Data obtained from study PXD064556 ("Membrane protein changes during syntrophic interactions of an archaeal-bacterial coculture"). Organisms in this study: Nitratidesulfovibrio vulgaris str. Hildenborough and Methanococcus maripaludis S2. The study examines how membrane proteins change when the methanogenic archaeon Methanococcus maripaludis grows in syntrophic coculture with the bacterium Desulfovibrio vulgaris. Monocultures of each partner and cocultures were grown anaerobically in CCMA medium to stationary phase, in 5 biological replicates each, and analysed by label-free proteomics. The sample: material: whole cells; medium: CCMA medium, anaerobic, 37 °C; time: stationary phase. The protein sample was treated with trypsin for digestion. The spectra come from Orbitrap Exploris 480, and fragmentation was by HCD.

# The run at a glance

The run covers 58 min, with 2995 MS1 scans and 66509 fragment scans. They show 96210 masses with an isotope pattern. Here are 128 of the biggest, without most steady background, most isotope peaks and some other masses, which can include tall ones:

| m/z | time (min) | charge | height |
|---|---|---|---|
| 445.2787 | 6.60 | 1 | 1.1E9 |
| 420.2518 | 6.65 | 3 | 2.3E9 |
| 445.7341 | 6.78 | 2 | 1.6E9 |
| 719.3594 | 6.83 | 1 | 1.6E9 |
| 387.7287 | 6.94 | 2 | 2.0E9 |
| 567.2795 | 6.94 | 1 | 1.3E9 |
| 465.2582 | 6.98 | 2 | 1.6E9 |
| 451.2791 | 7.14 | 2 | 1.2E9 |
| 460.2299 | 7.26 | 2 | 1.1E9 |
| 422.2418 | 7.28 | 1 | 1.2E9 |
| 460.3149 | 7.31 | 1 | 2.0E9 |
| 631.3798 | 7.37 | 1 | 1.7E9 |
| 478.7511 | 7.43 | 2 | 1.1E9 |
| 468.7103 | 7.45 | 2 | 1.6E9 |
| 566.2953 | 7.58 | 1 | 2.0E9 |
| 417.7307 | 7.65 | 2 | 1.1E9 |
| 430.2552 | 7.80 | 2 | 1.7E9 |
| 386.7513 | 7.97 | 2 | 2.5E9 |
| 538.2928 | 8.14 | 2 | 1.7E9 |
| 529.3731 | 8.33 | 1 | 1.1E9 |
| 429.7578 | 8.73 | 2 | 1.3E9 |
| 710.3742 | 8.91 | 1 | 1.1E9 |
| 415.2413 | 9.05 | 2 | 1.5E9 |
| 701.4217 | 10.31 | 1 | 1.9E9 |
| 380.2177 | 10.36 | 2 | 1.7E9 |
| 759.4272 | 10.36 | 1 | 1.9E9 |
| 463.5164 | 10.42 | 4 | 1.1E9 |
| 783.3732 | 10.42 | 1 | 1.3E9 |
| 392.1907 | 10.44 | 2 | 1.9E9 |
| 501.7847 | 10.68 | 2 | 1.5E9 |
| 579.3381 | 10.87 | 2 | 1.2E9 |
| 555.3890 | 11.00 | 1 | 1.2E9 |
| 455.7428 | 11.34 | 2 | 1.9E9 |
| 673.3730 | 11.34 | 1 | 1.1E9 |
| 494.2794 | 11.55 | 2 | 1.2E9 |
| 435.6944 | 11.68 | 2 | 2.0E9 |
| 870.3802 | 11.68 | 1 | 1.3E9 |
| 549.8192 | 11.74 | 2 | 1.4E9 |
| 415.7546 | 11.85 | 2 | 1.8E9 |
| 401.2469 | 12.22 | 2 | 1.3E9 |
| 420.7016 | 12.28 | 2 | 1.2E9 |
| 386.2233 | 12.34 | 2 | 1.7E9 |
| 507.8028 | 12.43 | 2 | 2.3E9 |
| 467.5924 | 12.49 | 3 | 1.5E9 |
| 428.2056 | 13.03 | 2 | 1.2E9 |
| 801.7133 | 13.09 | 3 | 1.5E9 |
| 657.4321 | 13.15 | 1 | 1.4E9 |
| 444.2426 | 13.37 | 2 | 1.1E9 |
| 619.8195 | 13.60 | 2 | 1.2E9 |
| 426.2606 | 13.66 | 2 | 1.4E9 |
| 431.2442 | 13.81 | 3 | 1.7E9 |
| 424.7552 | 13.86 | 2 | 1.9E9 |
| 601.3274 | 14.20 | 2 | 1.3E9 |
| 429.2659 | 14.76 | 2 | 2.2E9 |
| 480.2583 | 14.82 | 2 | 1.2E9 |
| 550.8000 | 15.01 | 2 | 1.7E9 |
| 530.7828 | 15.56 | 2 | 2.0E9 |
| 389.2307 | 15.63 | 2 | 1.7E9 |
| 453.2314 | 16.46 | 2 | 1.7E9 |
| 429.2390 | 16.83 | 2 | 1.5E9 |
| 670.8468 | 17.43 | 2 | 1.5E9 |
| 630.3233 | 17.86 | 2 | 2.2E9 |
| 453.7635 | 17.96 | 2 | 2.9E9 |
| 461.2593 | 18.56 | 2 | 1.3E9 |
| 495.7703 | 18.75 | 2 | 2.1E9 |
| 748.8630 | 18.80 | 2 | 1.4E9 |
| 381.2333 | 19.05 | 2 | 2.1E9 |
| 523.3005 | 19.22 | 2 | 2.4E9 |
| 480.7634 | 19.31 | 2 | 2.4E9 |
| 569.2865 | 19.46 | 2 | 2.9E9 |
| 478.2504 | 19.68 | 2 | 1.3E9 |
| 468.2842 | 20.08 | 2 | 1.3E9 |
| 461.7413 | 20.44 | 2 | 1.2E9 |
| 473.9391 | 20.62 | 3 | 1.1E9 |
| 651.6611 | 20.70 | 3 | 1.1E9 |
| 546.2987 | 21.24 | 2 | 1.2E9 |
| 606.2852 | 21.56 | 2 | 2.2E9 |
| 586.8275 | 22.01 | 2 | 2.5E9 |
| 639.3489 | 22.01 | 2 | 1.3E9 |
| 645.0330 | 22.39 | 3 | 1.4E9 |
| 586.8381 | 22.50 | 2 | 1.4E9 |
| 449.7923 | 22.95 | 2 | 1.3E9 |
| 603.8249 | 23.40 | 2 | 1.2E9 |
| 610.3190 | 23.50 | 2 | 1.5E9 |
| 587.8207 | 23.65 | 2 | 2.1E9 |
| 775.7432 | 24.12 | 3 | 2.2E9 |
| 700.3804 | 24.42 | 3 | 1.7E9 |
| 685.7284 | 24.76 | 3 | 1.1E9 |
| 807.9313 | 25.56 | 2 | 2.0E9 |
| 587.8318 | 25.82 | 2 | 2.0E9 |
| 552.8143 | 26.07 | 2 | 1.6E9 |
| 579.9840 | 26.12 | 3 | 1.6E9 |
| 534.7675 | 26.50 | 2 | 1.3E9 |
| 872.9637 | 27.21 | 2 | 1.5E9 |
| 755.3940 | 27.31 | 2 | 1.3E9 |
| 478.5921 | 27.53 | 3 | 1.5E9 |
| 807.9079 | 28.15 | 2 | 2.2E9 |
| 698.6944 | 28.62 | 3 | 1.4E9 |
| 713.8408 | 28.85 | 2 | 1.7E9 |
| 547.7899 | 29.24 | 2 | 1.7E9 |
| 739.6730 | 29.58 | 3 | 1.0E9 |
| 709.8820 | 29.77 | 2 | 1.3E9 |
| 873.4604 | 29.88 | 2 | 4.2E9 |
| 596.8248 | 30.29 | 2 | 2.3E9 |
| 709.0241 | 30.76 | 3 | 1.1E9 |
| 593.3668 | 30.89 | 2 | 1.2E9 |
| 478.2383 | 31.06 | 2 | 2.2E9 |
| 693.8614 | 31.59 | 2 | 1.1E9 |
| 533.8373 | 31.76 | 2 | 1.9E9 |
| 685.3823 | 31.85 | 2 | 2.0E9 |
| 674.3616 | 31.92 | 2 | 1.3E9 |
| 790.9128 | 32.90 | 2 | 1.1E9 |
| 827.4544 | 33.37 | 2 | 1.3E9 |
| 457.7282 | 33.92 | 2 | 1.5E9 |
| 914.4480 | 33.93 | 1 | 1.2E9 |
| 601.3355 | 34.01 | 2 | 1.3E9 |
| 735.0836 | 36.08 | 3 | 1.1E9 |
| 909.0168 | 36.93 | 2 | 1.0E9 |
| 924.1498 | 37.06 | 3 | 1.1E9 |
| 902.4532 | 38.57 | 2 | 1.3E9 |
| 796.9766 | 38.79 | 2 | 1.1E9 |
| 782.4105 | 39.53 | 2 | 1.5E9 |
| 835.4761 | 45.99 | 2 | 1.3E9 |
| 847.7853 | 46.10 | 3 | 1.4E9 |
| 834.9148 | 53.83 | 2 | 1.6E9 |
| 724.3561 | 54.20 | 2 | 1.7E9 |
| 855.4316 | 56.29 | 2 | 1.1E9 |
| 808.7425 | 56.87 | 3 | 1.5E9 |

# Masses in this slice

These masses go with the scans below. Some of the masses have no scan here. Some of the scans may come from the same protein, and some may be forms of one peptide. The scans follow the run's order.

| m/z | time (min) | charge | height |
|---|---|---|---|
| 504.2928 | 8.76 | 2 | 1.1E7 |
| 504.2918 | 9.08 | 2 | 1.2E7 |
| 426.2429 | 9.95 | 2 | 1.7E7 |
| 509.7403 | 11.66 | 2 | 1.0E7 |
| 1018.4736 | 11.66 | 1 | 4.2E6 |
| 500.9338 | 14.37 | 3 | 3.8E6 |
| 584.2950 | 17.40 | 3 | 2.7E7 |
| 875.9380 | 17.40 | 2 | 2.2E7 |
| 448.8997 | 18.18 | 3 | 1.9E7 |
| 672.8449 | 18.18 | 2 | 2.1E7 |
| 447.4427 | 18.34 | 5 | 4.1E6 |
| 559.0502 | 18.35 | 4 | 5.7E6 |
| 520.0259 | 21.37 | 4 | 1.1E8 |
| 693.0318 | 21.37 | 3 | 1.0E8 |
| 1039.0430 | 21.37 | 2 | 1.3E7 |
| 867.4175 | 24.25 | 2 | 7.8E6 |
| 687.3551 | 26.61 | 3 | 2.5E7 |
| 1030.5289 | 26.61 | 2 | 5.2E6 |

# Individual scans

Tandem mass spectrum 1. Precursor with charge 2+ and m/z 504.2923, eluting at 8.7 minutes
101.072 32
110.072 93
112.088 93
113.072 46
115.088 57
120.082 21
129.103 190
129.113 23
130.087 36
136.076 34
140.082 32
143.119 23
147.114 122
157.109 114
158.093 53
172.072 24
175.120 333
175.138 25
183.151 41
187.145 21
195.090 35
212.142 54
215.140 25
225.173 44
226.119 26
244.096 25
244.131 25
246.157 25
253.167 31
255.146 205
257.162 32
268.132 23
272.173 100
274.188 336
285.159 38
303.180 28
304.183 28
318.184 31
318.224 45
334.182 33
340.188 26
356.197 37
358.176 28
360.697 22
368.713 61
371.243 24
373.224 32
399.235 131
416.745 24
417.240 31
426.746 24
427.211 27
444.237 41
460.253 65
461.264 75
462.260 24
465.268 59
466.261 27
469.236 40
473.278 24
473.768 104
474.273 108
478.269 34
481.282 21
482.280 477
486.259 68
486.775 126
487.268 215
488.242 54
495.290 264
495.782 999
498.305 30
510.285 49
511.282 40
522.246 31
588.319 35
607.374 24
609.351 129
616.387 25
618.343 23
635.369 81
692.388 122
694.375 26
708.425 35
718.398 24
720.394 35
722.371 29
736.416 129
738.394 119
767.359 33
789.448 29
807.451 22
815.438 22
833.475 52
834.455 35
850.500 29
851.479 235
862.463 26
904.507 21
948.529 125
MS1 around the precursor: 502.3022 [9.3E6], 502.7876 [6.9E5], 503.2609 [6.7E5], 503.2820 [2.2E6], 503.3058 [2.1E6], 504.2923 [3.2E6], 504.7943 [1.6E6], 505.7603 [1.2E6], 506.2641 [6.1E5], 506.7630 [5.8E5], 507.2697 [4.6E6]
Possible identities:
1. RIEVHTPR [0.99]
Source protein: AhpF family protein/thioredoxin reductase (DVU_0283, Q72FD1, Nitratidesulfovibrio vulgaris)
Fragment ions: imm. H (110.072); imm. R-NH3 (112.088); a_1 (129.113); y_1-H2O (157.109); y_1-NH3 (158.093); y_1 (175.120); b_2-NH3 (253.167); y_2-NH3 (255.146); y_2 (272.173); b_5^2 (318.184); y_3-NH3 (356.197); y_6-H2O^2 (360.697); b_6^2 (368.713); a_3 (371.243); y_3 (373.224); b_3 (399.235); b_7^2 (417.240); b_4-NH3 (481.282); parent-H2O^2 (495.290); parent-NH3^2 (495.782); b_4 (498.305); y_4 (510.285); a_5 (607.374); y_5 (609.351); b_5-NH3 (618.343); b_5 (635.369); a_6 (708.425); b_6-H2O (718.398); y_6-H2O (720.394); b_6 (736.416); y_6 (738.394); b_7-H2O (815.438); b_7 (833.475); y_7-NH3 (834.455); y_7 (851.479)

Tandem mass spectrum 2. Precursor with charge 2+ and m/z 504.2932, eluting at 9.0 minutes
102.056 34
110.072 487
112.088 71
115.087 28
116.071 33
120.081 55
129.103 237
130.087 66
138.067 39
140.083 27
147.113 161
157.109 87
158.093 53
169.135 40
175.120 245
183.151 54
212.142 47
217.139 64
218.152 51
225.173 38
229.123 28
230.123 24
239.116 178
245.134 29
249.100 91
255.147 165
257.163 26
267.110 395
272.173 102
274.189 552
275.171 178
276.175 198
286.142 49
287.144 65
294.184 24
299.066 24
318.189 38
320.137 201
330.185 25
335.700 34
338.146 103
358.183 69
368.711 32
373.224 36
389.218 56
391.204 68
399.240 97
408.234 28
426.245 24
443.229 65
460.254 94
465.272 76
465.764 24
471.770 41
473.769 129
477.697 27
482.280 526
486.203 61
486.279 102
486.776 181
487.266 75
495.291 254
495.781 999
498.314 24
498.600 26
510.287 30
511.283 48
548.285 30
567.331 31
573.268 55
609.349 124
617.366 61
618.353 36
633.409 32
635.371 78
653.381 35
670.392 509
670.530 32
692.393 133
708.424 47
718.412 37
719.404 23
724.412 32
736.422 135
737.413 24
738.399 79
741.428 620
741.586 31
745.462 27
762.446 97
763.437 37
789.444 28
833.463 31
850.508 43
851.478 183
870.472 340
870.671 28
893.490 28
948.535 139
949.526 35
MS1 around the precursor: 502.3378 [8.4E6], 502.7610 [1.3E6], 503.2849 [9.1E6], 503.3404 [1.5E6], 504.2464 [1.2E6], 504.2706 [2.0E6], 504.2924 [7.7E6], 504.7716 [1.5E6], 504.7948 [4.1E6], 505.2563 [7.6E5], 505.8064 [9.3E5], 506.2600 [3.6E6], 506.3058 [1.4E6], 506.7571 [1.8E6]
Same precursor as scan 1 and at about the same time. Shared peaks include scan 1's b_7, y_1, y_2, y_3, y_4, y_5, y_6 and y_7.
Possible identities:
1. RIEVHTPR [0.99]
Source protein: AhpF family protein/thioredoxin reductase (DVU_0283, Q72FD1, Nitratidesulfovibrio vulgaris)
Fragment ions: imm. E (102.056); imm. H (110.072); imm. R-NH3 (112.088); y_1-H2O (157.109); y_1-NH3 (158.093); y_1 (175.120); y_2-NH3 (255.147); y_2 (272.173); b_5^2 (318.189); b_6^2 (368.711); y_3 (373.224); b_3 (399.240); b_7-H2O^2 (408.234); y_7^2 (426.245); parent-H2O^2 (495.291); parent-NH3^2 (495.781); b_4 (498.314); y_4 (510.287); y_5 (609.349); b_5-H2O (617.366); b_5-NH3 (618.353); b_5 (635.371); a_6 (708.424); b_6-H2O (718.412); b_6-NH3 (719.404); b_6 (736.422); y_6 (738.399); b_7 (833.463); y_7 (851.478)
Probable second peptide in the scan: HEAPLPTSR (2+), giving b_2 (267.110); y_4 (460.254); b_5 (548.285); y_6 (670.392); y_8 (870.472)

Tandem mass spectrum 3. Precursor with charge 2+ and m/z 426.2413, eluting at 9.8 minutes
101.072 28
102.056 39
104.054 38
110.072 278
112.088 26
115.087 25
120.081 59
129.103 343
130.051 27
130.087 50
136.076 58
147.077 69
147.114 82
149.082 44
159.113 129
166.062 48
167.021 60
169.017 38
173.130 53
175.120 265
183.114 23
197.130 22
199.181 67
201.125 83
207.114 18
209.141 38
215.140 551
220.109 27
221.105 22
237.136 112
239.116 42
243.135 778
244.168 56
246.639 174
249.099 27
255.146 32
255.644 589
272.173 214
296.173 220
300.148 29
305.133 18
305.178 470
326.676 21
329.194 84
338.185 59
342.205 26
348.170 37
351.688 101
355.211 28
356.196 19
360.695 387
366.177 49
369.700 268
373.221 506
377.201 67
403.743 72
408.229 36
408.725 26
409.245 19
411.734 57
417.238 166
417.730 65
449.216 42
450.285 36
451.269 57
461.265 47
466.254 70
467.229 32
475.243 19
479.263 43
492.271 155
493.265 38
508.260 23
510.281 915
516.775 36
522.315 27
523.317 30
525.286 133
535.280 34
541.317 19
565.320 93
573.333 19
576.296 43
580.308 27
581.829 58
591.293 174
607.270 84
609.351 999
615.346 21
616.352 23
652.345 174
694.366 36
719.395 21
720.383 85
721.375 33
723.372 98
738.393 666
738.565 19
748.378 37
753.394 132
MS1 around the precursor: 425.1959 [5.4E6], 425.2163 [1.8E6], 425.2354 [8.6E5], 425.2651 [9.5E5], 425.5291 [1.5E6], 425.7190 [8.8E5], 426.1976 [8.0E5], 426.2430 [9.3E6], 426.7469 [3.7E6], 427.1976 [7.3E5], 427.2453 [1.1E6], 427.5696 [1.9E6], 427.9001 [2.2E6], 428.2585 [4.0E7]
Against scan 1, this peptide measures about 156.10 Da lighter. Recurring here: scan 1's y_1, y_2, y_3, y_4, y_5 and y_6. Moved by the same mass: that scan's b_3 to 243.135 (b_2 here), b_4 to 342.205 (b_3 here), b_5 to 479.263 (b_4 here), b_6 to 580.308 (b_5 here).
Possible identities:
1. IEVHTPR [0.99]
Source protein: AhpF family protein/thioredoxin reductase (DVU_0283, Q72FD1, Nitratidesulfovibrio vulgaris)
Fragment ions: imm. E (102.056); imm. H (110.072); imm. R-NH3 (112.088); y_1 (175.120); int(VH-CO) (209.141); a_2 (215.140); int(HT-H2O) (221.105); int(VH) (237.136); int(HT) (239.116); b_2 (243.135); y_4-H2O^2 (246.639); y_2-NH3 (255.146); y_4^2 (255.644); y_2 (272.173); y_5-H2O^2 (296.173); y_5^2 (305.178); int(VHT) (338.185); b_3 (342.205); int(EVH-H2O) (348.170); y_3-H2O (355.211); y_3-NH3 (356.196); y_6-H2O^2 (360.695); int(EVH) (366.177); y_6^2 (369.700); y_3 (373.221); parent-H2O^2 (417.238); parent-NH3^2 (417.730); a_4 (451.269); int(EVHT) (467.229); b_4 (479.263); y_4-H2O (492.271); y_4 (510.281); b_5 (580.308); y_5 (609.351); y_6-H2O (720.383); y_6 (738.393)

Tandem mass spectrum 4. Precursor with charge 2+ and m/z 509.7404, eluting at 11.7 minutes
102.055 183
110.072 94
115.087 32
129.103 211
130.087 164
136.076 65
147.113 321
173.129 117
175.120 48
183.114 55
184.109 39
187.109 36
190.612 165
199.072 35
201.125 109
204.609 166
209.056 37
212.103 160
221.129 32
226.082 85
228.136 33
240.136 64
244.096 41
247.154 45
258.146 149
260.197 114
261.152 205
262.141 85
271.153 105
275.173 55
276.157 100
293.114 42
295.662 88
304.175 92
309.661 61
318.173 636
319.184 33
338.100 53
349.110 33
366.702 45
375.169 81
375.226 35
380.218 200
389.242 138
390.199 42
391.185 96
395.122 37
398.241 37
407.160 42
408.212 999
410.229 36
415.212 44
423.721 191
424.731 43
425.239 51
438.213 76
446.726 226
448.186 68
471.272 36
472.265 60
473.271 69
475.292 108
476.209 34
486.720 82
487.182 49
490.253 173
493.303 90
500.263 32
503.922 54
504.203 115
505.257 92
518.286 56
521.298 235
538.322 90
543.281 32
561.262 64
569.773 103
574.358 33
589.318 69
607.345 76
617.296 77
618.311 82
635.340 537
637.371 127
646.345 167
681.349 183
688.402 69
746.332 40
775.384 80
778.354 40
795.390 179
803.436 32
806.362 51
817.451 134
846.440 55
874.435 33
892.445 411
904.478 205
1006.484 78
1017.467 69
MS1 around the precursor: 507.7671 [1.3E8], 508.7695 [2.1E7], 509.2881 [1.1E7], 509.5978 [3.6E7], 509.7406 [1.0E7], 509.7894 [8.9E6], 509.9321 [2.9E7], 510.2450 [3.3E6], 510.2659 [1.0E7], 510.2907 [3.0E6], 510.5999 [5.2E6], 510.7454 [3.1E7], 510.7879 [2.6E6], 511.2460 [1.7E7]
Possible identities:
1. ENEGVDDIK [0.90]
Source protein: AhpF family protein/thioredoxin reductase (DVU_0283, Q72FD1, Nitratidesulfovibrio vulgaris)
Fragment ions: a_1 (102.055); y_1-H2O (129.103); y_1-NH3 (130.087); y_1 (147.113); b_2-H2O (226.082); b_2 (244.096); y_2 (260.197); y_3 (375.226); y_4 (490.253); y_5 (589.318); y_6 (646.345); y_7 (775.384)

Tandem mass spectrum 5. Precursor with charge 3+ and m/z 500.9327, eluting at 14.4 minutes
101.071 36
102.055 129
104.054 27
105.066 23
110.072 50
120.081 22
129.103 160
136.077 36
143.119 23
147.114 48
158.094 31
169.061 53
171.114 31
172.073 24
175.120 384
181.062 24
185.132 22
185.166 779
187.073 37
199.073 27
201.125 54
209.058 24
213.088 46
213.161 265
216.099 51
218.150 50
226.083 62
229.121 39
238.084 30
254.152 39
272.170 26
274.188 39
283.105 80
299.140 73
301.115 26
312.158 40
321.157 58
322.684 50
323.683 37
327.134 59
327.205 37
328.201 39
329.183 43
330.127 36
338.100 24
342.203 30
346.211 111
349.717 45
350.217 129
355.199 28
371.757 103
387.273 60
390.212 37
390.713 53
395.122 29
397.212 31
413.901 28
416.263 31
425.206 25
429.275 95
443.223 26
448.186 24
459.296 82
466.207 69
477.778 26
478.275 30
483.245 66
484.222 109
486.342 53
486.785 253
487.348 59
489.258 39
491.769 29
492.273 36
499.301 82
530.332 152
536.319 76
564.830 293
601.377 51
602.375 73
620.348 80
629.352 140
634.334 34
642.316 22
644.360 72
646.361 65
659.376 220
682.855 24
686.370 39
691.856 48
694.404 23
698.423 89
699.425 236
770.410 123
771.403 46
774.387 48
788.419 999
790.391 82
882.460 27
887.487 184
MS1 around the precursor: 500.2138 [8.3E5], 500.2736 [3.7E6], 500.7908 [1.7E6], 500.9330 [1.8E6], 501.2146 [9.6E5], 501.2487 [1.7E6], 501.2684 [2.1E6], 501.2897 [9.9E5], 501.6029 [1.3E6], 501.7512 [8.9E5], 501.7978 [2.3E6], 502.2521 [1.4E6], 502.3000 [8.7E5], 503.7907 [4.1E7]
Possible identities:
1. ENEGVDDIKLGRR [0.99]
Source protein: AhpF family protein/thioredoxin reductase (DVU_0283, Q72FD1, Nitratidesulfovibrio vulgaris)
Fragment ions: a_1 (102.055); y_1-NH3 (158.094); y_1 (175.120); a_2 (216.099); b_2-H2O (226.083); int(NEG-H2O) (283.105); int(NEG) (301.115); y_6^2 (371.757); y_7^2 (429.275); y_8-H2O^2 (477.778); y_8-NH3^2 (478.275); y_8^2 (486.785); y_9^2 (536.319); y_10^2 (564.830); y_11-H2O^2 (620.348); y_11^2 (629.352); y_12^2 (686.370)
Probable second peptide in the scan: LVEEAIQAK (2+), giving y_1 (147.114); b_2 (213.161); y_2 (218.150); b_3 (342.203); y_3 (346.211); y_4 (459.296); y_5 (530.332); y_6 (659.376); y_7 (788.419); y_8 (887.487)

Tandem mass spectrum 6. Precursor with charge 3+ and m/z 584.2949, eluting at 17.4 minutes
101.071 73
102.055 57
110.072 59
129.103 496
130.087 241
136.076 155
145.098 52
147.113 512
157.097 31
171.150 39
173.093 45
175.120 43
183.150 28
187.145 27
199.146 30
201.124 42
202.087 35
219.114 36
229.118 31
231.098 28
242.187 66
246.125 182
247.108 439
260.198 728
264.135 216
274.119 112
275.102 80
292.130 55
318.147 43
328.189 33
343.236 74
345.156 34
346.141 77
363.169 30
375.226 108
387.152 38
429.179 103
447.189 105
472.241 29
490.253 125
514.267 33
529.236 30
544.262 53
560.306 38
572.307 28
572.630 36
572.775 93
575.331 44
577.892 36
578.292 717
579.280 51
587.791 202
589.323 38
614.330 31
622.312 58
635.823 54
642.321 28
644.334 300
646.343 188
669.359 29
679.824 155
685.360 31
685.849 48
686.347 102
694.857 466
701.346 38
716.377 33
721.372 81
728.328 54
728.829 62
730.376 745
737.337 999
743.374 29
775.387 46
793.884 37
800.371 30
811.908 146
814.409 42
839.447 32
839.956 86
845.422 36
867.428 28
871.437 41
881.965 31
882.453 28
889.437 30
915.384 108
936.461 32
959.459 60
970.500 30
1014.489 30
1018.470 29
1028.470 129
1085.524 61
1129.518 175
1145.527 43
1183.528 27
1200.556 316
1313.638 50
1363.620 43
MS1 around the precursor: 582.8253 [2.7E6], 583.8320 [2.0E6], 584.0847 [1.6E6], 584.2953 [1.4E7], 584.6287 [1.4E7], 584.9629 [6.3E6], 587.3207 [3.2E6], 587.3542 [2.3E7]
Relative to scan 4, the neutral mass is about 732.40 Da heavier. Recurring here: that scan's y_1, y_2, y_3, y_4, y_5, y_6 and y_7.
Possible identities:
1. QYATIRENEGVDDIK [0.99]
Source protein: AhpF family protein/thioredoxin reductase (DVU_0283, Q72FD1, Nitratidesulfovibrio vulgaris)
Fragment ions: a_1 (101.071); imm. E (102.055); y_1-H2O (129.103); y_1-NH3 (130.087); imm. Y (136.076); int(AT-CO) (145.098); y_1 (147.113); int(GV) (157.097); int(AT) (173.093); int(DI-CO) (201.124); int(DI) (229.118); y_2-H2O (242.187); y_2 (260.198); a_2 (264.135); b_2-H2O (274.119); b_2-NH3 (275.102); b_2 (292.130); b_3-H2O (345.156); b_3-NH3 (346.141); b_3 (363.169); y_3 (375.226); int(GVDD) (387.152); b_4-NH3 (447.189); y_4-H2O (472.241); y_4 (490.253); int(RENE) (529.236); b_9-H2O^2 (544.262); b_10-H2O^2 (572.775); parent-H2O^3 (578.292); y_10-NH3^2 (579.280); y_10^2 (587.791); y_5 (589.323); b_11-H2O^2 (622.312); y_11-NH3^2 (635.823); y_11^2 (644.334); y_6 (646.343); b_12-H2O^2 (679.824); y_12-H2O^2 (685.849); y_12-NH3^2 (686.347); y_12^2 (694.857); b_6-NH3 (716.377); y_13-H2O^2 (721.372); y_13^2 (730.376); b_13-H2O^2 (737.337); y_7 (775.387); b_14-H2O^2 (793.884); y_14^2 (811.908); b_7-NH3 (845.422); y_8 (889.437); b_8-NH3 (959.459); y_9 (1018.470); b_10-NH3 (1145.527)

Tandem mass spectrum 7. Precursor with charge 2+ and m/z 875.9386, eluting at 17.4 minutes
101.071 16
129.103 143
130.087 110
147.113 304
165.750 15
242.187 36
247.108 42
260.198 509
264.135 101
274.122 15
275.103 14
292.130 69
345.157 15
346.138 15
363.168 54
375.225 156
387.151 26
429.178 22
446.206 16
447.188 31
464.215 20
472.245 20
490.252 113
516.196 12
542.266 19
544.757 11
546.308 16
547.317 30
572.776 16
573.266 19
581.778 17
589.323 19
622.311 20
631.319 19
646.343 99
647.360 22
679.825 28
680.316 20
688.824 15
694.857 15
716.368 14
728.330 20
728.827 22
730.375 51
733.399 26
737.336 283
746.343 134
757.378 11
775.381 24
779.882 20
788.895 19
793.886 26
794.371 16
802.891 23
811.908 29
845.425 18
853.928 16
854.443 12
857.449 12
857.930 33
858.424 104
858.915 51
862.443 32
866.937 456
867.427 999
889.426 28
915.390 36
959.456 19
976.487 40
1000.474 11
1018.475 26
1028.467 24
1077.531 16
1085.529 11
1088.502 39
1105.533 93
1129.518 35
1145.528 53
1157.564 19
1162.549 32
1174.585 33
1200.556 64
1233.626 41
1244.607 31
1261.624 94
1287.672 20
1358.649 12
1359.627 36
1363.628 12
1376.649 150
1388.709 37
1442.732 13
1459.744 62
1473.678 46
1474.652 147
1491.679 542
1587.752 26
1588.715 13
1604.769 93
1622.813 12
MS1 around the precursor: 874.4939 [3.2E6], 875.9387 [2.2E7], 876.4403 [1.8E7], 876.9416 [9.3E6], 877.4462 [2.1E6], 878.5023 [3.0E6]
Same neutral mass as scan 6, at another charge and at about the same time. Recurring here: scan 6's y_5, y_6, y_7, y_8, y_9, y_12^2, y_13^2 and y_14^2.
Possible identities:
1. QYATIRENEGVDDIK [0.99]
Source protein: AhpF family protein/thioredoxin reductase (DVU_0283, Q72FD1, Nitratidesulfovibrio vulgaris)
Fragment ions: a_1 (101.071); y_1-H2O (129.103); y_1-NH3 (130.087); y_1 (147.113); y_2-H2O (242.187); y_2 (260.198); a_2 (264.135); b_2-H2O (274.122); b_2-NH3 (275.103); b_2 (292.130); b_3-H2O (345.157); b_3-NH3 (346.138); b_3 (363.168); y_3 (375.225); int(GVDD) (387.151); b_4-H2O (446.206); b_4-NH3 (447.188); b_4 (464.215); y_4-H2O (472.245); y_4 (490.252); b_9-NH3^2 (544.757); b_10-H2O^2 (572.776); b_10-NH3^2 (573.266); b_10^2 (581.778); y_5 (589.323); b_11-H2O^2 (622.311); b_11^2 (631.319); y_6 (646.343); b_12-H2O^2 (679.825); b_12-NH3^2 (680.316); b_12^2 (688.824); y_12^2 (694.857); b_6-NH3 (716.368); y_13^2 (730.375); b_6 (733.399); b_13-H2O^2 (737.336); b_13^2 (746.343); y_7-H2O (757.378); y_7 (775.381); b_14-H2O^2 (793.886); b_14-NH3^2 (794.371); b_14^2 (802.891); y_14^2 (811.908); b_7-NH3 (845.425); b_7 (862.443); parent-H2O^2 (866.937); parent-NH3^2 (867.427); y_8 (889.426); b_8-NH3 (959.456); b_8 (976.487); y_9 (1018.475); a_9 (1077.531); b_9-NH3 (1088.502); b_9 (1105.533); b_10-NH3 (1145.528); b_10 (1162.549); y_10 (1174.585); a_11 (1233.626); b_11-NH3 (1244.607); b_11 (1261.624); b_12-H2O (1358.649); b_12-NH3 (1359.627); b_12 (1376.649); y_12 (1388.709); y_13 (1459.744); b_13-H2O (1473.678); b_13-NH3 (1474.652); b_13 (1491.679); b_14 (1604.769); y_14 (1622.813)

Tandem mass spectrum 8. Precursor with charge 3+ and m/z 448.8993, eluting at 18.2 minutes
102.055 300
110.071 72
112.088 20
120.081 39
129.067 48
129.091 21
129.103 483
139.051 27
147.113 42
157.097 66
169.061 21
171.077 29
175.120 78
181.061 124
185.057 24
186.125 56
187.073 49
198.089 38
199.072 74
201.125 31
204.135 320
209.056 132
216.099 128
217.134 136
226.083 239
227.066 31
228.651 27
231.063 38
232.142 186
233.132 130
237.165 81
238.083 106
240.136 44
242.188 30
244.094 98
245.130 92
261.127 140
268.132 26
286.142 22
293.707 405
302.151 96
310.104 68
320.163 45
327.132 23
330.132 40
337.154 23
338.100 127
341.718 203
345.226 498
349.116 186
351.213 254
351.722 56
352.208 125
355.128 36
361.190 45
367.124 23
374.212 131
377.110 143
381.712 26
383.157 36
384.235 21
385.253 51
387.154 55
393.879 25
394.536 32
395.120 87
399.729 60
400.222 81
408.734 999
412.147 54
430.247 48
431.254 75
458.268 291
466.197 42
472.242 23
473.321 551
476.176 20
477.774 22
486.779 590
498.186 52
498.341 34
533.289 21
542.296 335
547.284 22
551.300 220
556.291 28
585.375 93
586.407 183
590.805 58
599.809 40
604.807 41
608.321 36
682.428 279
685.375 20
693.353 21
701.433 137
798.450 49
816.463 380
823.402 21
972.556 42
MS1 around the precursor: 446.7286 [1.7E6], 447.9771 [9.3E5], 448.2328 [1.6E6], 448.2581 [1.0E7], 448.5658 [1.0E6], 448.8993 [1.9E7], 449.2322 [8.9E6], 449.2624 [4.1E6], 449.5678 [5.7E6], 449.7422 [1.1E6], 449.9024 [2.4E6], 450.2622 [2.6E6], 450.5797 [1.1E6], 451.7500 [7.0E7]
Against scan 5, this peptide measures about 156.10 Da lighter. The peaks in common include that scan's y_1. Shifted by that mass, divided by the ion's charge: that scan's y_6^2 to 293.707 (y_5^2 here), y_8^2 to 408.734 (y_7^2 here), y_9^2 to 458.268 (y_8^2 here), y_10^2 to 486.779 (y_9^2 here), y_11^2 to 551.300 (y_10^2 here).
Possible identities:
1. ENEGVDDIKLGR [0.99]
Source protein: AhpF family protein/thioredoxin reductase (DVU_0283, Q72FD1, Nitratidesulfovibrio vulgaris)
Fragment ions: a_1 (102.055); imm. R-NH3 (112.088); int(GV-CO) (129.103); int(GV) (157.097); int(EG-H2O) (169.061); y_1 (175.120); int(EG) (187.073); a_2 (216.099); b_2-H2O (226.083); b_2-NH3 (227.066); y_4-NH3^2 (228.651); int(DD) (231.063); y_2 (232.142); y_4^2 (237.165); int(IK) (242.188); b_2 (244.094); int(EGV-H2O) (268.132); int(EGV) (286.142); y_5^2 (293.707); int(VDD) (330.132); y_3 (345.226); b_3-H2O (355.128); int(GVDD) (387.154); y_7-H2O^2 (399.729); y_7-NH3^2 (400.222); y_7^2 (408.734); b_4-H2O (412.147); y_8^2 (458.268); int(DDIK) (472.242); y_4 (473.321); y_9-H2O^2 (477.774); y_9^2 (486.779); y_10-H2O^2 (542.296); y_10^2 (551.300); y_5 (586.407); y_11-NH3^2 (599.809); y_11^2 (608.321); y_6 (701.433); y_7-H2O (798.450); y_7 (816.463); y_9 (972.556)

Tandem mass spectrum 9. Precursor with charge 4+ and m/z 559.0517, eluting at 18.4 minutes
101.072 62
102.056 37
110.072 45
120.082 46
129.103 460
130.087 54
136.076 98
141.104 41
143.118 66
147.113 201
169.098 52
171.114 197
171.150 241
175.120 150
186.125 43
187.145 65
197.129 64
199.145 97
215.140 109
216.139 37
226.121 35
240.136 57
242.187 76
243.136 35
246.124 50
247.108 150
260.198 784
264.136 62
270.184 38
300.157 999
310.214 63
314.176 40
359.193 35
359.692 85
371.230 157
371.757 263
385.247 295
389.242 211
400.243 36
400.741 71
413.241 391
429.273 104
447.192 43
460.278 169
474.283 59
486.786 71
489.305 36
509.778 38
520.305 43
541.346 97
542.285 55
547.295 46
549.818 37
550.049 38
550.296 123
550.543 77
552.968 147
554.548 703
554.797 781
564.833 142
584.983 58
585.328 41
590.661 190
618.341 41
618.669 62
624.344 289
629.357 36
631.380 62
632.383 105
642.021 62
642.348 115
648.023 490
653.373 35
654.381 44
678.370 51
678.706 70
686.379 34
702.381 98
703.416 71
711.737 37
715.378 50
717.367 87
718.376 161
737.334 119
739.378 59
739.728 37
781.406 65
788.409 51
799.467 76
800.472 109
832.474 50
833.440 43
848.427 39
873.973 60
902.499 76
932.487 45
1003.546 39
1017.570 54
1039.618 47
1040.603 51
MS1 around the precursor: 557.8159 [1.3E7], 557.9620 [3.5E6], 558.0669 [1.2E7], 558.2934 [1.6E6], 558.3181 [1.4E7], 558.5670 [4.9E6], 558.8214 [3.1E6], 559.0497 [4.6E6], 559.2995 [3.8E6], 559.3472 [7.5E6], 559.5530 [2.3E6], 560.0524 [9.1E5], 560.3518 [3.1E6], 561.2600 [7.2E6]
Against scan 5, this peptide measures about 732.40 Da heavier. Shared peaks include that scan's y_1, y_6^2, y_7^2, y_8^2, y_10^2, y_11^2 and y_12^2.
Possible identities:
1. QYATIRENEGVDDIKLGRR [0.99]
Source protein: AhpF family protein/thioredoxin reductase (DVU_0283, Q72FD1, Nitratidesulfovibrio vulgaris)
Fragment ions: a_1 (101.072); imm. E (102.056); y_3^3 (130.087); imm. Y (136.076); y_1 (175.120); a_2 (264.136); y_6^2 (371.757); y_7^2 (429.273); b_4-NH3 (447.192); y_8^2 (486.786); y_14^3 (552.968); parent-H2O^4 (554.548); parent-NH3^4 (554.797); y_10^2 (564.833); y_15^3 (590.661); y_16^3 (624.344); y_11^2 (629.357); y_17^3 (648.023); y_12^2 (686.379); y_18^3 (702.381); b_13-H2O^2 (737.334)
Probable second peptide in the scan: VVASKFDTVDKPAAPAAATQLK (4+), giving y_1 (147.113); b_2 (199.145); y_2 (260.198); b_3 (270.184); y_4 (489.305); y_6 (631.380); b_6 (632.383)

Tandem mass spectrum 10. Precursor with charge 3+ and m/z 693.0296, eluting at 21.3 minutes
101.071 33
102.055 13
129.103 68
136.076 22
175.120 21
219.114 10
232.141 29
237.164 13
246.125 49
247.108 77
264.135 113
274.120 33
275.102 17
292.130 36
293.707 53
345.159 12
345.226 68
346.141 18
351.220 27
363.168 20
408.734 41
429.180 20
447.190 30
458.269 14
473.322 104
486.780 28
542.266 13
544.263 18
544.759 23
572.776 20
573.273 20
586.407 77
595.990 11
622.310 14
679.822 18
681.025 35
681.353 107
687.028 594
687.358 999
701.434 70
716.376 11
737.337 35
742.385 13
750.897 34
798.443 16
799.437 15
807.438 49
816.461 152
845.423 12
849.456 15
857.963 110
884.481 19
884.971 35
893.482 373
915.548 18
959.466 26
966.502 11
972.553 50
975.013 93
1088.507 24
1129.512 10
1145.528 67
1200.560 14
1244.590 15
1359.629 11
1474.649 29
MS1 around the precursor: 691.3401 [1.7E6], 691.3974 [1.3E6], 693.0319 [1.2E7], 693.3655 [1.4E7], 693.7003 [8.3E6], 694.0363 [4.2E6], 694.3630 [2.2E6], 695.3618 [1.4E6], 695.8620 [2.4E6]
Compared with scan 9, this peptide measures about 156.11 Da lighter. The peaks in common include that scan's y_1. Shifted by that mass, divided by the ion's charge: scan 9's y_6^2 to 293.707 (y_5^2 here), y_7^2 to 351.220 (y_6^2 here), y_8^2 to 408.734 (y_7^2 here), y_10^2 to 486.780 (y_9^2 here), y_17^3 to 595.990 (y_16^3 here).
Possible identities:
1. QYATIRENEGVDDIKLGR [0.99]
Source protein: AhpF family protein/thioredoxin reductase (DVU_0283, Q72FD1, Nitratidesulfovibrio vulgaris)
Fragment ions: a_1 (101.071); imm. E (102.055); imm. Y (136.076); y_1 (175.120); y_2 (232.141); y_4^2 (237.164); a_2 (264.135); b_2-H2O (274.120); b_2-NH3 (275.102); b_2 (292.130); y_5^2 (293.707); b_3-H2O (345.159); y_3 (345.226); b_3-NH3 (346.141); y_6^2 (351.220); b_3 (363.168); y_7^2 (408.734); b_4-NH3 (447.190); y_8^2 (458.269); y_4 (473.322); y_9^2 (486.780); b_9-H2O^2 (544.263); b_9-NH3^2 (544.759); b_10-H2O^2 (572.776); b_10-NH3^2 (573.273); y_5 (586.407); y_16^3 (595.990); b_11-H2O^2 (622.310); b_12-H2O^2 (679.822); parent-H2O^3 (687.028); parent-NH3^3 (687.358); y_6 (701.434); b_6-NH3 (716.376); b_13-H2O^2 (737.337); y_13-NH3^2 (742.385); y_13^2 (750.897); y_7-H2O (798.443); y_7-NH3 (799.437); y_14^2 (807.438); y_7 (816.461); b_7-NH3 (845.423); y_15-NH3^2 (849.456); y_15^2 (857.963); y_16-H2O^2 (884.481); y_16-NH3^2 (884.971); y_16^2 (893.482); b_8-NH3 (959.466); y_17-NH3^2 (966.502); y_9 (972.553); y_17^2 (975.013); b_9-NH3 (1088.507); b_10-NH3 (1145.528); b_11-NH3 (1244.590); b_12-NH3 (1359.629); b_13-NH3 (1474.649)

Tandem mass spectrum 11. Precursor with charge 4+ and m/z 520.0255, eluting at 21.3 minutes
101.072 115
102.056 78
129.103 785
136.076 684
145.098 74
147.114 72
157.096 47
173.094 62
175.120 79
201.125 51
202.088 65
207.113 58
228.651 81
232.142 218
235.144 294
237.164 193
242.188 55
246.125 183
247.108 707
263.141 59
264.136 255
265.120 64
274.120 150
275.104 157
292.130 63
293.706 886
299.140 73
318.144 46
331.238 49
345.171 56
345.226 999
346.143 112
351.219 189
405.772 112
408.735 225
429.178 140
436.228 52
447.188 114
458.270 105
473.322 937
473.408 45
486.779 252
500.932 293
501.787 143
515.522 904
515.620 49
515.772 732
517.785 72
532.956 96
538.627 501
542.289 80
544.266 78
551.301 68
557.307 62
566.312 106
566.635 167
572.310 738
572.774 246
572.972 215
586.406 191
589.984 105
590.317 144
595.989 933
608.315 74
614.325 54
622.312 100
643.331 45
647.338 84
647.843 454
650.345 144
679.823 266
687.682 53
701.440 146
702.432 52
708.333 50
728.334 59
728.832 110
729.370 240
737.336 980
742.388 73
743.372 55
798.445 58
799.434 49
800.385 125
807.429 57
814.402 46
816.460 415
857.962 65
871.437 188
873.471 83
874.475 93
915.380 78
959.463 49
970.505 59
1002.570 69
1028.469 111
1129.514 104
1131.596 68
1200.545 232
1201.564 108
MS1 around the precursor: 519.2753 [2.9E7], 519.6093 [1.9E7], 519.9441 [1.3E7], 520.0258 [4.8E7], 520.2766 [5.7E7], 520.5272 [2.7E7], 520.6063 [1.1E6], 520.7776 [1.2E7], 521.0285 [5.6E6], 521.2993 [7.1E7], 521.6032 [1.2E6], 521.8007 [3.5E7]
Same neutral mass as scan 10, in a different charge state and at about the same time. Shared peaks include scan 10's y_6, y_6^2, y_7, y_7^2, y_8^2, y_9^2, y_15^2 and y_16^3.
Possible identities:
1. QYATIRENEGVDDIKLGR [0.99]
Source protein: AhpF family protein/thioredoxin reductase (DVU_0283, Q72FD1, Nitratidesulfovibrio vulgaris)
Fragment ions: a_1 (101.072); imm. E (102.056); int(GV-CO) (129.103); imm. Y (136.076); int(AT-CO) (145.098); int(GV) (157.096); int(AT) (173.094); y_1 (175.120); y_4-NH3^2 (228.651); y_2 (232.142); y_4^2 (237.164); int(IK) (242.188); a_2 (264.136); b_2-H2O (274.120); b_2-NH3 (275.104); b_2 (292.130); y_5^2 (293.706); y_3 (345.226); b_3-NH3 (346.143); y_6^2 (351.219); y_7^2 (408.735); b_4-NH3 (447.188); y_8^2 (458.270); y_4 (473.322); y_9^2 (486.779); y_13^3 (500.932); parent-H2O^4 (515.522); parent-NH3^4 (515.772); y_14^3 (538.627); b_9-H2O^2 (544.266); y_10^2 (551.301); y_15^3 (572.310); b_10-H2O^2 (572.774); y_5 (586.406); y_16^3 (595.989); b_11-H2O^2 (622.312); y_17^3 (650.345); b_12-H2O^2 (679.823); y_6 (701.440); b_13-H2O^2 (737.336); y_13-NH3^2 (742.388); y_7-H2O (798.445); y_7-NH3 (799.434); y_7 (816.460); y_15^2 (857.962); b_8-NH3 (959.463)

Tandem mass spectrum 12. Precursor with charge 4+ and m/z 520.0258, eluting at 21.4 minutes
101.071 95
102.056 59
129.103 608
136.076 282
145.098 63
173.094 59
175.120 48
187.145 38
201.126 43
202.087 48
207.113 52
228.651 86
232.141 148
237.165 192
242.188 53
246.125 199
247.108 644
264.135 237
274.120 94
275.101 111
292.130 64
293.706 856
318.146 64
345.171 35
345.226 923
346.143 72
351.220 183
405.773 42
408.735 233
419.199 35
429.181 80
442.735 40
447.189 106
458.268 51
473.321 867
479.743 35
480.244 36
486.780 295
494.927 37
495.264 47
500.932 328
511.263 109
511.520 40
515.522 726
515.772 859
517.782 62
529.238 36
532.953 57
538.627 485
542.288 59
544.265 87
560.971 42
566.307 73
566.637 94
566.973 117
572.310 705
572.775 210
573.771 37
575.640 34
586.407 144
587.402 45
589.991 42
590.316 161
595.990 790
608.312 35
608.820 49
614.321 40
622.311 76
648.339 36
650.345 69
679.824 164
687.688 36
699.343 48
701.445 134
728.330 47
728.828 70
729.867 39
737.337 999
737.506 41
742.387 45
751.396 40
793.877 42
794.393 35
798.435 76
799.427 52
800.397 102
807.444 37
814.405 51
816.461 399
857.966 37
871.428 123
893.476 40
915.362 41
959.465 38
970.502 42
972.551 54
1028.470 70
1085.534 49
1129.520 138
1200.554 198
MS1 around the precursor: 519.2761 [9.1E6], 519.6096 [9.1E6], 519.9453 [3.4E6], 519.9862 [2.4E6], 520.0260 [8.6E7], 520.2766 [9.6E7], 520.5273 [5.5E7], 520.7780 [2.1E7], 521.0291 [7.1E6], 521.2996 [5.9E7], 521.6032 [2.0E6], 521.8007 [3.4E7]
The same precursor as scan 11 and at about the same time. Shared peaks include that scan's y_8^2, y_9^2, y_13^3, y_14^3, y_15^2, y_15^3, y_16^3 and y_17^3.
Possible identities:
1. QYATIRENEGVDDIKLGR [0.99]
Source protein: AhpF family protein/thioredoxin reductase (DVU_0283, Q72FD1, Nitratidesulfovibrio vulgaris)
Fragment ions: a_1 (101.071); imm. E (102.056); imm. Y (136.076); int(AT-CO) (145.098); int(AT) (173.094); y_1 (175.120); y_4-NH3^2 (228.651); y_2 (232.141); y_4^2 (237.165); int(IK) (242.188); a_2 (264.135); b_2-H2O (274.120); b_2-NH3 (275.101); b_2 (292.130); y_5^2 (293.706); y_3 (345.226); b_3-NH3 (346.143); y_6^2 (351.220); y_7^2 (408.735); b_4-NH3 (447.189); y_8^2 (458.268); y_4 (473.321); b_8-H2O^2 (479.743); b_8-H2O^2 13C (480.244); y_9^2 (486.780); y_13^3 (500.932); parent-H2O^4 (515.522); parent-NH3^4 (515.772); int(RENE) (529.238); y_14^3 (538.627); b_9-H2O^2 (544.265); y_15^3 (572.310); b_10-H2O^2 (572.775); y_5 (586.407); y_16^3 (595.990); b_11-H2O^2 (622.311); y_17^3 (650.345); b_12-H2O^2 (679.824); b_13-H2O^2 (737.337); y_13-NH3^2 (742.387); b_14-H2O^2 (793.877); y_7-NH3 (799.427); y_14^2 (807.444); y_7 (816.461); y_15^2 (857.966); y_16^2 (893.476); b_8-NH3 (959.465); y_9 (972.551)

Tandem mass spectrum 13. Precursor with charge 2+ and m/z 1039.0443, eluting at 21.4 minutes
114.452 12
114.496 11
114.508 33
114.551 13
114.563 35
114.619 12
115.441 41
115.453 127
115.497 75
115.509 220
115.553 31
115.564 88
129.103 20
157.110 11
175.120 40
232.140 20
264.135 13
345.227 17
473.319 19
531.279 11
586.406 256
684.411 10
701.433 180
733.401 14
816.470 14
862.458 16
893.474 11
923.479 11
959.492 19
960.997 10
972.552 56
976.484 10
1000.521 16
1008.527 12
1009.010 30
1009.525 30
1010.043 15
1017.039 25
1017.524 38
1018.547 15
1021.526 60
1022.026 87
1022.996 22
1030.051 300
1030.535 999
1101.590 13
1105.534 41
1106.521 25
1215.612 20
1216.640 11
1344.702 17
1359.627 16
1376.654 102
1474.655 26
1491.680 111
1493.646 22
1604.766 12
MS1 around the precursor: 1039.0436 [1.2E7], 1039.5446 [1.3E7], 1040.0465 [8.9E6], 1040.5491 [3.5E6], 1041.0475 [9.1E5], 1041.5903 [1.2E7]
The same neutral mass as scan 12, at another charge and at about the same time. Recurring here: that scan's y_1, y_2, y_3, y_4, y_5, y_7, y_9 and y_16^2.
Possible identities:
1. QYATIRENEGVDDIKLGR [0.99]
Source protein: AhpF family protein/thioredoxin reductase (DVU_0283, Q72FD1, Nitratidesulfovibrio vulgaris)
Fragment ions: y_1-H2O (157.110); y_1 (175.120); y_2 (232.140); a_2 (264.135); y_3 (345.227); y_4 (473.319); y_5 (586.406); y_6-NH3 (684.411); y_6 (701.433); b_6 (733.401); y_7 (816.470); b_7 (862.458); y_16^2 (893.474); b_16^2 (923.479); y_9 (972.552); b_8 (976.484); parent-H2O^2 (1030.051); parent-NH3^2 (1030.535); y_10 (1101.590); b_9 (1105.534); y_12 (1344.702); b_12-NH3 (1359.627); b_12 (1376.654); b_13-NH3 (1474.655); b_13 (1491.680); b_14 (1604.766)

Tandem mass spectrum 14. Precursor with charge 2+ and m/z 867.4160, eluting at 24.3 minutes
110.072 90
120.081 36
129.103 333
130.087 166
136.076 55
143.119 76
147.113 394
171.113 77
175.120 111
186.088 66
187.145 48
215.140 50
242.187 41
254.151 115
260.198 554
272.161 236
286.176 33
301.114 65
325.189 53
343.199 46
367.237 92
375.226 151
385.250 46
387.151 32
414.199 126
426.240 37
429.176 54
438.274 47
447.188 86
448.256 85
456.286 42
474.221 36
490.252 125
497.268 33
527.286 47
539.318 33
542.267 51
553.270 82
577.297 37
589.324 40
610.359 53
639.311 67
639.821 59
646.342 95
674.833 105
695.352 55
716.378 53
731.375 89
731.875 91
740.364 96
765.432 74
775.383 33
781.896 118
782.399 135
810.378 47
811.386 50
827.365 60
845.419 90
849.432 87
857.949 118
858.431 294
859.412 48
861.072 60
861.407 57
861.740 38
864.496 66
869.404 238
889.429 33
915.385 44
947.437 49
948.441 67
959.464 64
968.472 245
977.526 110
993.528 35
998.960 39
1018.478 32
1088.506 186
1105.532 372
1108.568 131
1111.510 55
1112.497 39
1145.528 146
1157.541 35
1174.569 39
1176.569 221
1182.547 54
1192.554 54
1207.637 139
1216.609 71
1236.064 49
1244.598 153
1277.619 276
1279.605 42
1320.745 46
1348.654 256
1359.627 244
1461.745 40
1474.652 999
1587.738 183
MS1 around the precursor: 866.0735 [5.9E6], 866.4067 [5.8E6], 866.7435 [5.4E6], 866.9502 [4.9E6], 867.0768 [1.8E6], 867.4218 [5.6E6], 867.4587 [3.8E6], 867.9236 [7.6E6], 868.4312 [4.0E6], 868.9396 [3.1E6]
Relative to scan 7, the neutral mass is about 17.05 Da lighter. Shared peaks include that scan's y_3, y_4, y_5, y_6, y_7, y_8, y_9 and y_10. Moved by the same mass: that scan's b_8 to 959.464, b_9 to 1088.506, b_10 to 1145.528, b_11 to 1244.598, b_12 to 1359.627.
Possible identities:
1. [Gln->pyro-Glu]-QYATIRENEGVDDIK [0.90]
Source protein: AhpF family protein/thioredoxin reductase (DVU_0283, Q72FD1, Nitratidesulfovibrio vulgaris)
Fragment ions: y_1-H2O (129.103); y_1-NH3 (130.087); imm. Y (136.076); y_1 (147.113); int(TI-CO) (187.145); int(TI) (215.140); y_2-H2O (242.187); y_2 (260.198); int(ATI) (286.176); int(NEG) (301.114); y_3 (375.226); int(GVDD) (387.151); b_4-H2O (429.176); b_4 (447.188); y_4 (490.252); b_5-H2O (542.267); y_5 (589.324); y_6 (646.342); b_6 (716.378); y_7 (775.383); b_7 (845.419); y_8 (889.429); b_8 (959.464); y_9 (1018.478); b_9 (1088.506); b_10 (1145.528); y_10-NH3 (1157.541); y_10 (1174.569); a_11 (1216.609); b_11 (1244.598); b_12 (1359.627); b_13 (1474.652); b_14 (1587.738)
Probable second peptide in the scan: GITIATAHVEYETATR (2+), giving b_2 (171.113); y_1 (175.120); b_3 (272.161); b_4 (385.250); y_4 (448.256); b_5 (456.286); y_5 (577.297); y_6 (740.364); b_8 (765.432); b_9 (864.496); y_7 (869.404); y_8 (968.472); y_9 (1105.532); y_10 (1176.569); y_11 (1277.619); y_12 (1348.654); y_13 (1461.745)

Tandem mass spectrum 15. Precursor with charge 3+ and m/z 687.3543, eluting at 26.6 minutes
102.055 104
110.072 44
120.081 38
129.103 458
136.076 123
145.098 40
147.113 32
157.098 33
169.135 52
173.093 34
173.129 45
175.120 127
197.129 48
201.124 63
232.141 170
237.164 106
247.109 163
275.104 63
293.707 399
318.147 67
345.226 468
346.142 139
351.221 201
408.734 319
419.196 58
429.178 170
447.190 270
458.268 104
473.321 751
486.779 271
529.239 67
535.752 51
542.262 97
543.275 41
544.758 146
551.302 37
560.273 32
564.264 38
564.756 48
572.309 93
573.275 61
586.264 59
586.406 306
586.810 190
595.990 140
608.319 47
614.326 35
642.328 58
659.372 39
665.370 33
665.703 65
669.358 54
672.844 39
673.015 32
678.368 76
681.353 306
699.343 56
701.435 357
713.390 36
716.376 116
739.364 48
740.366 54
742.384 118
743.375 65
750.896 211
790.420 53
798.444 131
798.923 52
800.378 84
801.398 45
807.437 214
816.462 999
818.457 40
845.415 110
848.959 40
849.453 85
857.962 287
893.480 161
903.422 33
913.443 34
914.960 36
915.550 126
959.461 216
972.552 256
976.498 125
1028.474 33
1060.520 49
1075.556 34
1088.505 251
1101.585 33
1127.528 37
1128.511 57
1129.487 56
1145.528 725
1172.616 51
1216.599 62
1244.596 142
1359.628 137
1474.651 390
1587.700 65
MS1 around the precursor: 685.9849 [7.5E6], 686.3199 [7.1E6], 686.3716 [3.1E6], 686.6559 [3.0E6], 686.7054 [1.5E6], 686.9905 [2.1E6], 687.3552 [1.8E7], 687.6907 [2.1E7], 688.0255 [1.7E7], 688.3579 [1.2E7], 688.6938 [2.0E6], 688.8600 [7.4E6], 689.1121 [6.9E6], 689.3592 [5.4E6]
Relative to scan 10, the neutral mass is about 17.03 Da lighter. Shared peaks include that scan's y_8^2, y_9, y_9^2, y_13^2, y_14^2, y_15^2, y_16^2 and y_16^3. Moved by the same mass: scan 10's b_2 to 275.104, b_3 to 346.142.
Possible identities:
1. [Gln->pyro-Glu]-QYATIRENEGVDDIKLGR [0.99]
Source protein: AhpF family protein/thioredoxin reductase (DVU_0283, Q72FD1, Nitratidesulfovibrio vulgaris)
Fragment ions: imm. E (102.055); int(GV-CO) (129.103); imm. Y (136.076); int(AT-CO) (145.098); int(GV) (157.098); int(AT) (173.093); y_1 (175.120); y_2 (232.141); y_4^2 (237.164); a_2 (247.109); b_2 (275.104); y_5^2 (293.707); a_3 (318.147); y_3 (345.226); b_3 (346.142); y_6^2 (351.221); y_7^2 (408.734); a_4 (419.196); b_4-H2O (429.178); b_4 (447.190); y_8^2 (458.268); y_4 (473.321); y_9^2 (486.779); int(RENE) (529.239); b_9-H2O^2 (535.752); b_5-H2O (542.262); b_9^2 (544.758); y_10^2 (551.302); b_5 (560.273); b_10-H2O^2 (564.264); b_10-NH3^2 (564.756); y_15^3 (572.309); y_5 (586.406); y_16^3 (595.990); y_11^2 (608.319); y_12^2 (672.844); parent-H2O^3 (681.353); b_6-NH3 (699.343); y_6 (701.435); b_6 (716.376); y_13-NH3^2 (742.384); y_13^2 (750.896); y_7-H2O (798.444); y_14-NH3^2 (798.923); y_14^2 (807.437); y_7 (816.462); b_7 (845.415); y_15-H2O^2 (848.959); y_15-NH3^2 (849.453); y_15^2 (857.962); y_16^2 (893.480); b_16^2 (914.960); b_8 (959.461); y_9 (972.552); b_9 (1088.505); y_10 (1101.585); b_10-NH3 (1128.511); b_10 (1145.528); a_11 (1216.599); b_11 (1244.596); b_12 (1359.628); b_13 (1474.651)

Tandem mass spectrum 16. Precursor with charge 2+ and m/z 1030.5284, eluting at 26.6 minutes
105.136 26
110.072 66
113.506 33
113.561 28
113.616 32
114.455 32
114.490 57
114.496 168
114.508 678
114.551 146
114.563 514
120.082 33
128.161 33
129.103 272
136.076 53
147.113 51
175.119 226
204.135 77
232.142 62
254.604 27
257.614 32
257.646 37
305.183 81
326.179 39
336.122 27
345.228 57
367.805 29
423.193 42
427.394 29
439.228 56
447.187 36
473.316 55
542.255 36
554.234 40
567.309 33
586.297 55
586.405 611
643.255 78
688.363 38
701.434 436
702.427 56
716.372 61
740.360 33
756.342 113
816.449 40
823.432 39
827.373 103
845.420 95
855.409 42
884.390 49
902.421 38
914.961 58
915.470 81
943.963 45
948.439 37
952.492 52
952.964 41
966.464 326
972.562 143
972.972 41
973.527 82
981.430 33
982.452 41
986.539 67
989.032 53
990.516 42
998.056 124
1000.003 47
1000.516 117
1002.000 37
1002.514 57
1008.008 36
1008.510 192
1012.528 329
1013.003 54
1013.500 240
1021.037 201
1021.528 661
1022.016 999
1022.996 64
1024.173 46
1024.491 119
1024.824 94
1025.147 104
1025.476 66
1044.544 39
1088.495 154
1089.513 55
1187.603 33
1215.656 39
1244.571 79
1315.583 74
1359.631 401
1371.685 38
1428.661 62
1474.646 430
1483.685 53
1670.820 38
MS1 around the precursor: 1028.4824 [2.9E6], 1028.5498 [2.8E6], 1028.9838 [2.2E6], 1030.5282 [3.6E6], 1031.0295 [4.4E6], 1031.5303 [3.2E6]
Same neutral mass as scan 15, in a different charge state and at about the same time. The peaks in common include that scan's y_1, y_2, y_3, y_4, y_5, y_6, y_7 and y_9.
Possible identities:
1. [Gln->pyro-Glu]-QYATIRENEGVDDIKLGR [0.99]
Source protein: AhpF family protein/thioredoxin reductase (DVU_0283, Q72FD1, Nitratidesulfovibrio vulgaris)
Fragment ions: imm. Y (136.076); y_1 (175.119); y_2 (232.142); y_3 (345.228); b_4 (447.187); y_4 (473.316); b_5-H2O (542.255); y_5 (586.405); y_6 (701.434); b_6 (716.372); y_7 (816.449); b_7 (845.420); b_16^2 (914.961); b_16^2 13C (915.470); y_9 (972.562); parent-H2O^2 (1021.528); parent-NH3^2 (1022.016); b_9 (1088.495); y_11 (1215.656); b_11 (1244.571); b_12 (1359.631); b_13 (1474.646)

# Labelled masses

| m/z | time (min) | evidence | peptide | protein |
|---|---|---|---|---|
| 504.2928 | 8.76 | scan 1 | RIEVHTPR | AhpF family protein/thioredoxin reductase (Q72FD1) |
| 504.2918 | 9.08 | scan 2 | RIEVHTPR | AhpF family protein/thioredoxin reductase (Q72FD1) |
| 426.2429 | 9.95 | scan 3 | IEVHTPR | AhpF family protein/thioredoxin reductase (Q72FD1) |
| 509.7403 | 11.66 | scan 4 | ENEGVDDIK | AhpF family protein/thioredoxin reductase (Q72FD1) |
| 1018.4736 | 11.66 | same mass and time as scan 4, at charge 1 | ENEGVDDIK | AhpF family protein/thioredoxin reductase (Q72FD1) |
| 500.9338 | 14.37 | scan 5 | ENEGVDDIKLGRR | AhpF family protein/thioredoxin reductase (Q72FD1) |
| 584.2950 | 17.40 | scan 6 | QYATIRENEGVDDIK | AhpF family protein/thioredoxin reductase (Q72FD1) |
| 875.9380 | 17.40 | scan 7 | QYATIRENEGVDDIK | AhpF family protein/thioredoxin reductase (Q72FD1) |
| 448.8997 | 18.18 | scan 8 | ENEGVDDIKLGR | AhpF family protein/thioredoxin reductase (Q72FD1) |
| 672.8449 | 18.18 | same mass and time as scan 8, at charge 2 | ENEGVDDIKLGR | AhpF family protein/thioredoxin reductase (Q72FD1) |
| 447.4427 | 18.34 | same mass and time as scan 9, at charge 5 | QYATIRENEGVDDIKLGRR | AhpF family protein/thioredoxin reductase (Q72FD1) |
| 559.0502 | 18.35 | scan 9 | QYATIRENEGVDDIKLGRR | AhpF family protein/thioredoxin reductase (Q72FD1) |
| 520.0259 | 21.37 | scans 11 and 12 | QYATIRENEGVDDIKLGR | AhpF family protein/thioredoxin reductase (Q72FD1) |
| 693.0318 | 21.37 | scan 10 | QYATIRENEGVDDIKLGR | AhpF family protein/thioredoxin reductase (Q72FD1) |
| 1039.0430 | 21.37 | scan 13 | QYATIRENEGVDDIKLGR | AhpF family protein/thioredoxin reductase (Q72FD1) |
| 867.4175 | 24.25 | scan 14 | [Gln->pyro-Glu]-QYATIRENEGVDDIK | AhpF family protein/thioredoxin reductase (Q72FD1) |
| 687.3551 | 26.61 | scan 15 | [Gln->pyro-Glu]-QYATIRENEGVDDIKLGR | AhpF family protein/thioredoxin reductase (Q72FD1) |
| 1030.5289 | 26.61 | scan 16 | [Gln->pyro-Glu]-QYATIRENEGVDDIKLGR | AhpF family protein/thioredoxin reductase (Q72FD1) |

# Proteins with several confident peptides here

- Scans 1, 2, 3, 4, 5, 6, 7, 8, 9, 10, 11, 12, 13, 14, 15 and 16: 8 peptides of AhpF family protein/thioredoxin reductase (DVU_0283, Q72FD1, Nitratidesulfovibrio vulgaris). These scans cover residues 422-447 of its 661 residues.